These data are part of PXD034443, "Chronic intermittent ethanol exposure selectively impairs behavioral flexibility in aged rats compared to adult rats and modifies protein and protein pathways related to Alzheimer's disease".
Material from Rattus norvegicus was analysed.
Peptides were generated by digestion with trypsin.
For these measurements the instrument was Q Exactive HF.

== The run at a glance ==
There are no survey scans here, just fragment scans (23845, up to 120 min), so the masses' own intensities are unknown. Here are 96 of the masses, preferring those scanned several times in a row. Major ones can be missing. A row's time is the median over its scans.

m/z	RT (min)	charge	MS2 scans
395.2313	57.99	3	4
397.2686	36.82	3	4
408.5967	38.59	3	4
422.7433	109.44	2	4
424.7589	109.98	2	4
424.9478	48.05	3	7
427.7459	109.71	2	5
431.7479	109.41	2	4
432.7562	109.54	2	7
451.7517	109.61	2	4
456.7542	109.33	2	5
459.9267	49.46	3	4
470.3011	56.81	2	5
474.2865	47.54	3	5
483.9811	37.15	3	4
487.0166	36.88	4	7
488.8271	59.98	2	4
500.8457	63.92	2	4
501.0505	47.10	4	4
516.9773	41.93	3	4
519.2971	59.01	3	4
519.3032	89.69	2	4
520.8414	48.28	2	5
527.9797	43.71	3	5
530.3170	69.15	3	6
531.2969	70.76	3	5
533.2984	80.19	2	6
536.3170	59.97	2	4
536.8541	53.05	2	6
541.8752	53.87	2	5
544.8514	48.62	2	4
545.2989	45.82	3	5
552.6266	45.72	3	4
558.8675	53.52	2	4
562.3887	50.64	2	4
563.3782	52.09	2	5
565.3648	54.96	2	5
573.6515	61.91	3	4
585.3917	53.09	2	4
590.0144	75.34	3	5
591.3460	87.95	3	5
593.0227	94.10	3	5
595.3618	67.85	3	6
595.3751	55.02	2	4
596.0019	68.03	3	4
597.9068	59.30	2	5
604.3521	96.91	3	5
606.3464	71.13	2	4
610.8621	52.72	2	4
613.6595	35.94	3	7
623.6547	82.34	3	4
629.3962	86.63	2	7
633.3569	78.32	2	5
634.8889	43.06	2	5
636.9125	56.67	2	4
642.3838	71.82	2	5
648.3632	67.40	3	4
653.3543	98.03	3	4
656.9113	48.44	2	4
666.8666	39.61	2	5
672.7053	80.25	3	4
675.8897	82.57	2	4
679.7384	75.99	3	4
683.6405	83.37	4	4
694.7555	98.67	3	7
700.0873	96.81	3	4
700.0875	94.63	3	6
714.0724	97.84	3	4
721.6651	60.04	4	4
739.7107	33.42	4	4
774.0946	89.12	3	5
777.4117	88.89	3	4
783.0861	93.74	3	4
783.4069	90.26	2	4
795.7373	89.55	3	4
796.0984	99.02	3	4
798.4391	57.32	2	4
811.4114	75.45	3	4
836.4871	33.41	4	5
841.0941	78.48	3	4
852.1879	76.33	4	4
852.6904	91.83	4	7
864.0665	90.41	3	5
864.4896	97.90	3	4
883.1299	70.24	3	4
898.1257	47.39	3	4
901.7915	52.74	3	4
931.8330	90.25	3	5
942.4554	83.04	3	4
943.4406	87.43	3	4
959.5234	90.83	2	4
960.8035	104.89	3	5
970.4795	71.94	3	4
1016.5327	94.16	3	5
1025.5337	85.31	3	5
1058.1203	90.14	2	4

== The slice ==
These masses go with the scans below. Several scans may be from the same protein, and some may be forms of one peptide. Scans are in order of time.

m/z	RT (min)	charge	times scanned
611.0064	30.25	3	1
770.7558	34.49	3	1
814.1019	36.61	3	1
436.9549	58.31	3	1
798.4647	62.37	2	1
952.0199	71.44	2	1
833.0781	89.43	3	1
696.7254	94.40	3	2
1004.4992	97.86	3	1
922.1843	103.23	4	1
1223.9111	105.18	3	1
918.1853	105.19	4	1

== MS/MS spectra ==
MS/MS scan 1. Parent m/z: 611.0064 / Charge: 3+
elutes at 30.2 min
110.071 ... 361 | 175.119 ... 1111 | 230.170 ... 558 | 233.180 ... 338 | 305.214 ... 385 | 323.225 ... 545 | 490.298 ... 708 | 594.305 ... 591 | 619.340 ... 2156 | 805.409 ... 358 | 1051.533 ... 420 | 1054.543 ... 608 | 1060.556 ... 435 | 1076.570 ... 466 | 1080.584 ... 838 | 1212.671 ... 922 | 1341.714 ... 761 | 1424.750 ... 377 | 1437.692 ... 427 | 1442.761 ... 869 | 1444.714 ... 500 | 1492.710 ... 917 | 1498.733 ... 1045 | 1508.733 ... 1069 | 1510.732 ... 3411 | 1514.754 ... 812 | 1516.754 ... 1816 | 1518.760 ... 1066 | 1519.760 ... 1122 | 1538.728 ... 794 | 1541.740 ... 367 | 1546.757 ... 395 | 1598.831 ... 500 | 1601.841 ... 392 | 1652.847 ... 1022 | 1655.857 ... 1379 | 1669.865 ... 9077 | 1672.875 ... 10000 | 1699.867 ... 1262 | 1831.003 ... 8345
Best hit: [+304.2071]-SSDK[+304.2071]ADETLTR
Confidence in the match: 0.90
From: RNA helicase (Ddx50, D3ZG48)
Assigned peaks:
175.119	y1 +R
490.298	y4 +TLT
619.340	y5 +E
805.409	y7 +AD
594.305	b3 +[+304.2071]-SSD
1212.671	b6 +K[+304.2071]AD
1341.714	b7 +E
1442.761	b8 +T
1424.750	b8-H2O
1831.003	p
305.214	cleaved tag

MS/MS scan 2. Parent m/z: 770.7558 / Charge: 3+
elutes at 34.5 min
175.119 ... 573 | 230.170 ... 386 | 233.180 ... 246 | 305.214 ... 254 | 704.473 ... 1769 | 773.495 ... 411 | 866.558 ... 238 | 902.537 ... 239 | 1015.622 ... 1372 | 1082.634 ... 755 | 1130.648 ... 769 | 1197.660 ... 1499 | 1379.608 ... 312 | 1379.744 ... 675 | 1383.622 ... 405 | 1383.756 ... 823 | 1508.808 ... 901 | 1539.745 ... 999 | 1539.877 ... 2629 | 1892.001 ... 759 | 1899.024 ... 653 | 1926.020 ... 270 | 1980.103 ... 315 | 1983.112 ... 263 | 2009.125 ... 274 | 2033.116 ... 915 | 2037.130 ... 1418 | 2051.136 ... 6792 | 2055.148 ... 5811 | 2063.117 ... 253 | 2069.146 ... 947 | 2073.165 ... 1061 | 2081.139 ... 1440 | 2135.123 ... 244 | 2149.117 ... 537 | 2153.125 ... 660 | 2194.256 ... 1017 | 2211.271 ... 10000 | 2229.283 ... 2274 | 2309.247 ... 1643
Best hit: [+304.2071]-K[+304.2071]ETDDIES[+79.9663]PK[+304.2071]R
Confidence in the match: 0.99
From: LIM and calponin homology domains 1 (Limch1, A0A8I5XVC5)
Assigned peaks:
175.119	y1 +R
704.473	y3 +PK[+304.2071]
866.558	b2 +[+304.2071]-K[+304.2071]E
1082.634	b4 +TD
1197.660	b5 +D
773.495	y4-H3PO4
902.537	y5-H3PO4
1015.622	y6-H3PO4
1130.648	y7-H3PO4
1508.808	b8-H3PO4
305.214	cleaved tag

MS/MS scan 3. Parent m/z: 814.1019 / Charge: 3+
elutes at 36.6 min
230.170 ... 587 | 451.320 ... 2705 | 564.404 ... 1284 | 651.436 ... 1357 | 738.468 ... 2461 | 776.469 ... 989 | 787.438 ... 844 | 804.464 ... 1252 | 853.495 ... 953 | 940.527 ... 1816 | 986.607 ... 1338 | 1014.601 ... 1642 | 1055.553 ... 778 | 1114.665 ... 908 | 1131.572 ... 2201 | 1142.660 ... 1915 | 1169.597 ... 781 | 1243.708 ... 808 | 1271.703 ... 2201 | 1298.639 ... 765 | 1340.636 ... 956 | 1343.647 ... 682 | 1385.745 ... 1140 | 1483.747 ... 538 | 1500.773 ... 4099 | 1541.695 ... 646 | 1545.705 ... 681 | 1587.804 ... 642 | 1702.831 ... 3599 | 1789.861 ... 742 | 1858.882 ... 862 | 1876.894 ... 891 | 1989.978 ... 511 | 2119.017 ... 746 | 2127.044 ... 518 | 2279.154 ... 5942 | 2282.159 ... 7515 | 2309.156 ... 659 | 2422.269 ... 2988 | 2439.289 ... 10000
Best hit: [+304.2071]-RQNTPLQENDSDSSLK[+304.2071]
Confidence in the match: 0.99
From: LIM and calponin homology domains 1 (Limch1, A0A8I5XVC5)
Assigned peaks:
451.320	y1 +K[+304.2071]
564.404	y2 +L
651.436	y3 +S
738.468	y4 +S
853.495	y5 +D
940.527	y6 +S
1055.553	y7 +D
1169.597	y8 +N
1298.639	y9 +E
804.464	b4
1014.601	b6 +PL
1142.660	b7 +Q
1271.703	b8 +E
1385.745	b9 +N
1500.773	b10 +D
1587.804	b11 +S
1702.831	b12 +D
1789.861	b13 +S
1876.894	b14 +S
1989.978	b15 +L
787.438	b4-NH3
1483.747	b10-NH3
1858.882	b14-H2O
776.469	a4
986.607	a6
1114.665	a7
1243.708	a8

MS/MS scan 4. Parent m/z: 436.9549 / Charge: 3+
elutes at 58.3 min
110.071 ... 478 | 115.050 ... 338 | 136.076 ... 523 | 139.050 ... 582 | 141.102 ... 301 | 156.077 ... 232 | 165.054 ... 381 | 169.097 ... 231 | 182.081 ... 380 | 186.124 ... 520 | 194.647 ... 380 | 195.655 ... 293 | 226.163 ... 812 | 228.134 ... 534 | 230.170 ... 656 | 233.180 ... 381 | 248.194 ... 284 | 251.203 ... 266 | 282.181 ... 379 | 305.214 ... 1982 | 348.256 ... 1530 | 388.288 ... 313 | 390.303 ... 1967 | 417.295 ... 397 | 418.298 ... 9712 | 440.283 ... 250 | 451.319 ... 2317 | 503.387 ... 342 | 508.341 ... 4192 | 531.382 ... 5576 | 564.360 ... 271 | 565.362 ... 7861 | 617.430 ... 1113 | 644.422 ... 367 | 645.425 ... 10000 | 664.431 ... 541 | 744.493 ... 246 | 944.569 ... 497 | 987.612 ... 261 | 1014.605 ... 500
Best hit: [+304.2071]-IINVGGK[+304.2071]
Confidence in the match: 0.99
From: Ras-related protein Rab-4A (Rab4a, P05714)
Assigned peaks:
451.319	y1 +K[+304.2071]
226.163	y1^2
508.341	y2 +G
565.362	y3 +G
664.431	y4 +V
418.298	b1 +[+304.2071]-I
531.382	b2 +I
645.425	b3 +N
744.493	b4 +V
390.303	a1
503.387	a2
617.430	a3
115.050	GG internal
228.134	IN internal
305.214	cleaved tag

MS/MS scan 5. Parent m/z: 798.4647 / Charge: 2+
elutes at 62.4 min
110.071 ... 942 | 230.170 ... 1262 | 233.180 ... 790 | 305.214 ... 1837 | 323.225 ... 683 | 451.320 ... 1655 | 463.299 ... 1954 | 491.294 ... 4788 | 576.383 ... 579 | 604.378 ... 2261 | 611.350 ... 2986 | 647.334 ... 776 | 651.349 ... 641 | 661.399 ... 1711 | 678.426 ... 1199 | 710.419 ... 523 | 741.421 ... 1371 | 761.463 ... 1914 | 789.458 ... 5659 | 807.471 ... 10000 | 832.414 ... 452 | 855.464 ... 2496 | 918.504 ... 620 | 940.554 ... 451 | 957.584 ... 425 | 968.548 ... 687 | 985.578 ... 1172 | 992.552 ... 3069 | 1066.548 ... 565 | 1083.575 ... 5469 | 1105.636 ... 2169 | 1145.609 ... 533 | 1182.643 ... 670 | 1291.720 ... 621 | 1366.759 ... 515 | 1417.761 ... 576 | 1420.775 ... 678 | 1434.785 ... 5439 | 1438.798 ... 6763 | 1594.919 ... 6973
Best hit: [+304.2071]-WIGQPVC[+57.0215]K[+304.2071]
Confidence in the match: 0.99
From: Complement factor H (Cfh, Q91YB6)
Assigned peaks:
451.320	y1 +K[+304.2071]
611.350	y2 +C[+57.0215]
710.419	y3 +V
807.471	y4 +P
992.552	y6 +GQ
1105.636	y7 +I
491.294	b1 +[+304.2071]-W
604.378	b2 +I
661.399	b3 +G
789.458	b4 +Q
985.578	b6 +PV
1145.609	b7 +C[+57.0215]
918.504	y5-NH3
968.548	b6-NH3
463.299	a1
576.383	a2
761.463	a4
957.584	a6
305.214	cleaved tag

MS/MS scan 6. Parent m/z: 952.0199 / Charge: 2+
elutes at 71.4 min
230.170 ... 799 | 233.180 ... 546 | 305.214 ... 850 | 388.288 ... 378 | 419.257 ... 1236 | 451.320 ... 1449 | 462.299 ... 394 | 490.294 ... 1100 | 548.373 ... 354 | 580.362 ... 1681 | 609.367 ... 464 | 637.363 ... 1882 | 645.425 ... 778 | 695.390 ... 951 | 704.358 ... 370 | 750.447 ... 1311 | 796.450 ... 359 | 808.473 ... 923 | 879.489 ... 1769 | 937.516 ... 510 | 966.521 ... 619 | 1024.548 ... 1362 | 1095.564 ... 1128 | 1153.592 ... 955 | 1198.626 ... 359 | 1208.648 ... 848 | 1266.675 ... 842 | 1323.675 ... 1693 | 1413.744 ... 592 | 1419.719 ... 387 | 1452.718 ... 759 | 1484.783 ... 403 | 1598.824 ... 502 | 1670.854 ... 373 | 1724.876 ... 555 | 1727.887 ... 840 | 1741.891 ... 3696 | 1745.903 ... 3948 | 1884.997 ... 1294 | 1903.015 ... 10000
Best hit: [+304.2071]-NAFLESELDEK[+304.2071]
Confidence in the match: 0.99
From: Nuclear distribution protein nudE-like 1 (Ndel1, Q78PB6) (or a close relative)
Assigned peaks:
451.320	y1 +K[+304.2071]
580.362	y2 +E
695.390	y3 +D
808.473	y4 +L
937.516	y5 +E
1024.548	y6 +S
1153.592	y7 +E
1266.675	y8 +L
1413.744	y9 +F
1484.783	y10 +A
419.257	b1 +[+304.2071]-N
490.294	b2 +A
637.363	b3 +F
750.447	b4 +L
879.489	b5 +E
966.521	b6 +S
1095.564	b7 +E
1208.648	b8 +L
1323.675	b9 +D
1452.718	b10 +E
462.299	a2
609.367	a3
305.214	cleaved tag

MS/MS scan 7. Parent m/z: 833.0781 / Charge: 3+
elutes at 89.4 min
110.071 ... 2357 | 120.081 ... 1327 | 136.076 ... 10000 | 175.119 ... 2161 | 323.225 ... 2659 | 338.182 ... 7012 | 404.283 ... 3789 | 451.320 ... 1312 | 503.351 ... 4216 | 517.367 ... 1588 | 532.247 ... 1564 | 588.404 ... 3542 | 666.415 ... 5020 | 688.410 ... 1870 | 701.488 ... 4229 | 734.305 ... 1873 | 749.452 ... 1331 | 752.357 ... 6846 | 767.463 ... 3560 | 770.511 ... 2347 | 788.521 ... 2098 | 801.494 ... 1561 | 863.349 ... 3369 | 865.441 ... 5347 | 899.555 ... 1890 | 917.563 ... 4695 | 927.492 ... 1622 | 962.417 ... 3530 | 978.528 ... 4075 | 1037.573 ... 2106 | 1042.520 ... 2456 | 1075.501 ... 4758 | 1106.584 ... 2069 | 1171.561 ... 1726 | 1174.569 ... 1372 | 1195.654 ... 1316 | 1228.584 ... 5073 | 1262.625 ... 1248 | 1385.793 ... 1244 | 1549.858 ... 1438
Best hit: [+304.2071]-VVYTC[+57.0215]DEGYQLLGEIDYR
Confidence in the match: 0.99
From: Complement factor H (Cfh, Q91YB6)
Assigned peaks:
175.119	y1 +R
338.182	y2 +Y
752.357	y6
865.441	y7 +L
978.528	y8 +L
1106.584	y9 +Q
404.283	b1 +[+304.2071]-V
503.351	b2 +V
666.415	b3 +Y
767.463	b4 +T
927.492	b5 +C[+57.0215]
1042.520	b6 +D
1171.561	b7 +E
1228.584	b8 +G
749.452	b4-H2O
136.076	imm Y

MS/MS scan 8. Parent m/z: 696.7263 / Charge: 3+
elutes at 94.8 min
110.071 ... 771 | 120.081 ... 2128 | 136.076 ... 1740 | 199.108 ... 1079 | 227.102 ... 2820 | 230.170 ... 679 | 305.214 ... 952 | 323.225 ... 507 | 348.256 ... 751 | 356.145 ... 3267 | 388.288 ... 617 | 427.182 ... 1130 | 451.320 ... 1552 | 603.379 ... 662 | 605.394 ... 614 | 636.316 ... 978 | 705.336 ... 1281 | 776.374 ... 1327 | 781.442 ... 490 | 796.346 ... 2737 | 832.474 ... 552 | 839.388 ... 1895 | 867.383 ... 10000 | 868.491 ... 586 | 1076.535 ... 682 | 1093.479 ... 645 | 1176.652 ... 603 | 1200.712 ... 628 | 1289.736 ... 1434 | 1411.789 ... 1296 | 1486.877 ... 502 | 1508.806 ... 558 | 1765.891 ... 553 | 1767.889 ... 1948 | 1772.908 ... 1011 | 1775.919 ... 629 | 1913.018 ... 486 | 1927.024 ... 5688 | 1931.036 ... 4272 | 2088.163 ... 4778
Best hit: [+304.2071]-SVFFGPDFITVTK[+304.2071] with a sodium ion in place of a proton (+21.982 Da) (unlocalised)
Confidence in the match: 0.40
Could also be: [+304.2071]-LREEMERIVTTHIR picked at isotope +1 (0.10)
The fragments do not clearly separate these candidates.
From: NFU1 iron-sulfur cluster scaffold homolog, mitochondrial (Nfu1, D3ZA85), if the peptide is right
Assigned peaks (top candidate):
451.320	y1 +K[+304.2071]
1076.535	b7
2088.163	p
120.081	imm F
305.214	cleaved tag

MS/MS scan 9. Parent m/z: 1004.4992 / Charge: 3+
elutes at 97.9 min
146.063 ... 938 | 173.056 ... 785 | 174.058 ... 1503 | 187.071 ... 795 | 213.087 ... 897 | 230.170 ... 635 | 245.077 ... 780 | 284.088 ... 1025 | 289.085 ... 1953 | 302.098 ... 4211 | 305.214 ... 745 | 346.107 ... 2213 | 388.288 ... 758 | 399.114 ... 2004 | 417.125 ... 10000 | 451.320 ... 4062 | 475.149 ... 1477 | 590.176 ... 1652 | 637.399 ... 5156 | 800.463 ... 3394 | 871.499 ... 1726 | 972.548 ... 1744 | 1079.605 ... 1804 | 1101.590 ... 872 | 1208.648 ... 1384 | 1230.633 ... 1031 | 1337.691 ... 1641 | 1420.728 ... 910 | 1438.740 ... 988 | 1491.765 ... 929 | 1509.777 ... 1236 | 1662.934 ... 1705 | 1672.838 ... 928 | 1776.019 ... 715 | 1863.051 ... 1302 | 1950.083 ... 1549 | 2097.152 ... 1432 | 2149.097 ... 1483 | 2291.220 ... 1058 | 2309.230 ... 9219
Best hit: [+42.0106]-MDGEDIPDFSSLK[+304.2071]EETAYWK[+304.2071]
Confidence in the match: 0.99
From: Nuclear distribution protein nudE-like 1 (Ndel1, Q78PB6)
Assigned peaks:
451.320	y1 +K[+304.2071]
637.399	y2 +W
800.463	y3 +Y
871.499	y4 +A
972.548	y5 +T
1101.590	y6 +E
1230.633	y7 +E
1662.934	y8 +K[+304.2071]
1776.019	y9 +L
1863.051	y10 +S
1950.083	y11 +S
2097.152	y12 +F
2309.230	y14 +PD
174.058	b1 +[+42.0106]-M
289.085	b2 +D
346.107	b3 +G
475.149	b4 +E
590.176	b5 +D
2291.220	y14-H2O
146.063	a1
173.056	DG internal
187.071	GE internal
213.087	PD internal
245.077	ED internal
284.088	DGE-H2O internal
302.098	DGE internal
417.125	DGED internal
305.214	cleaved tag

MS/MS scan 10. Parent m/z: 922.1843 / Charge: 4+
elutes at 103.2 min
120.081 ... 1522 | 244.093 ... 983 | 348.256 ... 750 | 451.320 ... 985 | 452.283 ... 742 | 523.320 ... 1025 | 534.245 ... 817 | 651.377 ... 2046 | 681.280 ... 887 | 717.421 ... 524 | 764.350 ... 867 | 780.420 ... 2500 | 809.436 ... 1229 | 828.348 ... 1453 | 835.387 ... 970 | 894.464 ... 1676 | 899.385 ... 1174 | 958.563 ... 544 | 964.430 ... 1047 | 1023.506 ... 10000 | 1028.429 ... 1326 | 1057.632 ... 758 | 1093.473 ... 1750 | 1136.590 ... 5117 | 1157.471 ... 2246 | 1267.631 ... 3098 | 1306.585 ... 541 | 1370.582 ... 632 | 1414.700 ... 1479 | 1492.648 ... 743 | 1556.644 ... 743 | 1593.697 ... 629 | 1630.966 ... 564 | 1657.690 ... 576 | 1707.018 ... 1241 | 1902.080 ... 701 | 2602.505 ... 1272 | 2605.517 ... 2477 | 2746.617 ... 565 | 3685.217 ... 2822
Best hit: [+304.2071]-FAQENELMFLETSALTGENVEEAFM[+15.9949]QC[+57.0215]AR
Confidence in the match: 0.99
From: Ras-related protein Rab-4A (Rab4a, P05714)
Assigned peaks:
534.245	y4
681.280	y5 +M[+15.9949]
828.348	y6 +F
899.385	y7 +A
1028.429	y8 +E
1157.471	y9 +E
1370.582	y11 +NV
1556.644	y13 +GE
1657.690	y14 +T
452.283	b1 +[+304.2071]-F
523.320	b2 +A
651.377	b3 +Q
780.420	b4 +E
894.464	b5 +N
1023.506	b6 +E
1136.590	b7 +L
1267.631	b8 +M
1414.700	b9 +F
764.350	y6-CH4SO
835.387	y7-CH4SO
964.430	y8-CH4SO
1093.473	y9-CH4SO
1306.585	y11-CH4SO
1492.648	y13-CH4SO
1593.697	y14-CH4SO
244.093	EN internal
120.081	imm F

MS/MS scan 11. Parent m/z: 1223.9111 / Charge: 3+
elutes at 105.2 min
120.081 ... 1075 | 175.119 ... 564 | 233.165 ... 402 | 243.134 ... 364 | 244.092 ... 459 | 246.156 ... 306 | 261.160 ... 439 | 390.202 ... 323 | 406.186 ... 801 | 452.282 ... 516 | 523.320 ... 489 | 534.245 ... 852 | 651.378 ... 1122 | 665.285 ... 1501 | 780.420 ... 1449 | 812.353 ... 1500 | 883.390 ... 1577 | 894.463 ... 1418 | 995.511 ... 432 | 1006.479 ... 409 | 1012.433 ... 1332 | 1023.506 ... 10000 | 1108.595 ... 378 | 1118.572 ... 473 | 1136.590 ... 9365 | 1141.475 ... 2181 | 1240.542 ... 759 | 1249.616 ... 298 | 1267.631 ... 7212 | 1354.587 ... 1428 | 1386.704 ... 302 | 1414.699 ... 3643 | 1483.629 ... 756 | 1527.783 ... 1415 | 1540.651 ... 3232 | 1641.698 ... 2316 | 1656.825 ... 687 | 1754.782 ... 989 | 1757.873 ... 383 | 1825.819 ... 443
Compared with scan 10, this peptide measures about 16.00 Da lighter. Shared peaks include scan 10's b3, b4, b5, b6, b7, b8, b9 and y4. Moved by the same mass: that scan's y5 to 665.285, y6 to 812.353, y7 to 883.390, y8 to 1012.433, y9 to 1141.475.
Best hit: [+304.2071]-FAQENELMFLETSALTGENVEEAFMQC[+57.0215]AR
Confidence in the match: 0.99
From: Ras-related protein Rab-4A (Rab4a, P05714)
Assigned peaks:
175.119	y1 +R
246.156	y2 +A
406.186	y3 +C[+57.0215]
534.245	y4 +Q
665.285	y5 +M
812.353	y6 +F
883.390	y7 +A
1012.433	y8 +E
1141.475	y9 +E
1240.542	y10 +V
1354.587	y11 +N
1483.629	y12 +E
1540.651	y13 +G
1641.698	y14 +T
1754.782	y15 +L
1825.819	y16 +A
452.282	b1 +[+304.2071]-F
523.320	b2 +A
651.378	b3 +Q
780.420	b4 +E
894.463	b5 +N
1023.506	b6 +E
1136.590	b7 +L
1267.631	b8 +M
1414.699	b9 +F
1527.783	b10 +L
1656.825	b11 +E
1757.873	b12 +T
1006.479	b6-NH3
1118.572	b7-H2O
1249.616	b8-H2O
995.511	a6
1108.595	a7
1386.704	a9
233.165	FL-CO internal
243.134	EL internal
244.092	EN internal
261.160	FL internal
390.202	FLE internal
120.081	imm F

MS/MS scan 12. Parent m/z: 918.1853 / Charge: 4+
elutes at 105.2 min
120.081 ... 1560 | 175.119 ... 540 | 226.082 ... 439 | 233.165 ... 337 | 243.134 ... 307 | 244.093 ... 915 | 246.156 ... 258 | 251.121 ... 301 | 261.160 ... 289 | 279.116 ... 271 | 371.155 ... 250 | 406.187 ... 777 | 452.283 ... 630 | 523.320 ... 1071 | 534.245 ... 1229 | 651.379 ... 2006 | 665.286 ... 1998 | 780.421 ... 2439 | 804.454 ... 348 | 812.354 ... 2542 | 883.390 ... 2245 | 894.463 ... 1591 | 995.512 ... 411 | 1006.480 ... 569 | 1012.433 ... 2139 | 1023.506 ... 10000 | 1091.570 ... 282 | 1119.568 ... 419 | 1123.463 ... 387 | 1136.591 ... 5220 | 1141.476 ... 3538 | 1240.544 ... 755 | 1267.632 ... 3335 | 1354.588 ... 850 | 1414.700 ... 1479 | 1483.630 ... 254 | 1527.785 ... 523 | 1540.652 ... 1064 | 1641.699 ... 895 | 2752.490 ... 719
The same neutral mass as scan 11, at another charge and at about the same time. Recurring here: scan 11's y7, y8, y9, y10, y11, y12, y13 and y14.
Best hit: [+304.2071]-FAQENELMFLETSALTGENVEEAFMQC[+57.0215]AR
Confidence in the match: 0.99
From: Ras-related protein Rab-4A (Rab4a, P05714)
Assigned peaks:
175.119	y1 +R
246.156	y2 +A
406.187	y3 +C[+57.0215]
534.245	y4 +Q
665.286	y5 +M
812.354	y6 +F
883.390	y7 +A
1012.433	y8 +E
1141.476	y9 +E
1240.544	y10 +V
1354.588	y11 +N
1483.630	y12 +E
1540.652	y13 +G
1641.699	y14 +T
452.283	b1 +[+304.2071]-F
523.320	b2 +A
651.379	b3 +Q
780.421	b4 +E
894.463	b5 +N
1023.506	b6 +E
1136.591	b7 +L
1267.632	b8 +M
1414.700	b9 +F
1527.785	b10 +L
1123.463	y9-H2O
1006.480	b6-NH3
1119.568	b7-NH3
995.512	a6
226.082	EN-H2O internal
233.165	FL-CO internal
243.134	EL internal
244.093	EN internal
251.121	MF-CO internal
261.160	FL internal
279.116	MF internal
120.081	imm F

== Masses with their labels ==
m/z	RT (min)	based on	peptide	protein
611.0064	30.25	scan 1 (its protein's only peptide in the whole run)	[+304.2071]-SSDK[+304.2071]ADETLTR	Ddx50 (rests on one peptide)
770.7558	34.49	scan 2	[+304.2071]-K[+304.2071]ETDDIES[+79.9663]PK[+304.2071]R	Limch1
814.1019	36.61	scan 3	[+304.2071]-RQNTPLQENDSDSSLK[+304.2071]	Limch1
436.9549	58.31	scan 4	[+304.2071]-IINVGGK[+304.2071]	Rab4a
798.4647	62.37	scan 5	[+304.2071]-WIGQPVC[+57.0215]K[+304.2071]	Cfh
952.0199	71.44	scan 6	[+304.2071]-NAFLESELDEK[+304.2071]	Ndel1 (or a close relative)
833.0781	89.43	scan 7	[+304.2071]-VVYTC[+57.0215]DEGYQLLGEIDYR	Cfh
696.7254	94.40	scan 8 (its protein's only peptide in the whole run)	[+304.2071]-SVFFGPDFITVTK[+304.2071] with a sodium ion in place of a proton (+21.982 Da) (unlocalised) (only a guess)	Nfu1, if the peptide is right (rests on one peptide)
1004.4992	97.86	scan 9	[+42.0106]-MDGEDIPDFSSLK[+304.2071]EETAYWK[+304.2071]	Ndel1
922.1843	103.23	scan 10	[+304.2071]-FAQENELMFLETSALTGENVEEAFM[+15.9949]QC[+57.0215]AR	Rab4a
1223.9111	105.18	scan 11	[+304.2071]-FAQENELMFLETSALTGENVEEAFMQC[+57.0215]AR	Rab4a
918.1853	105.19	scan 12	[+304.2071]-FAQENELMFLETSALTGENVEEAFMQC[+57.0215]AR	Rab4a

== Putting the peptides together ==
- Scans 2 and 3: 2 peptides of LIM and calponin homology domains 1 (Limch1, A0A8I5XVC5). These scans cover residues 162-172 and 1345-1360 of its 1561 residues.
- Scans 4, 10, 11 and 12: 2 peptides of Ras-related protein Rab-4A (Rab4a, P05714). These scans cover residues 54-60 and 144-172 of its 218 residues.
- Scans 5 and 7: 2 peptides of Complement factor H (Cfh, Q91YB6). These scans cover residues 110-127 and 1043-1050 of its 1236 residues.
- Scans 6 and 9: 2 peptides of Nuclear distribution protein nudE-like 1 (Ndel1, Q78PB6). These scans cover residues 1-20 and 150-160 of its 345 residues. 1 of the peptides could also come from a close relative.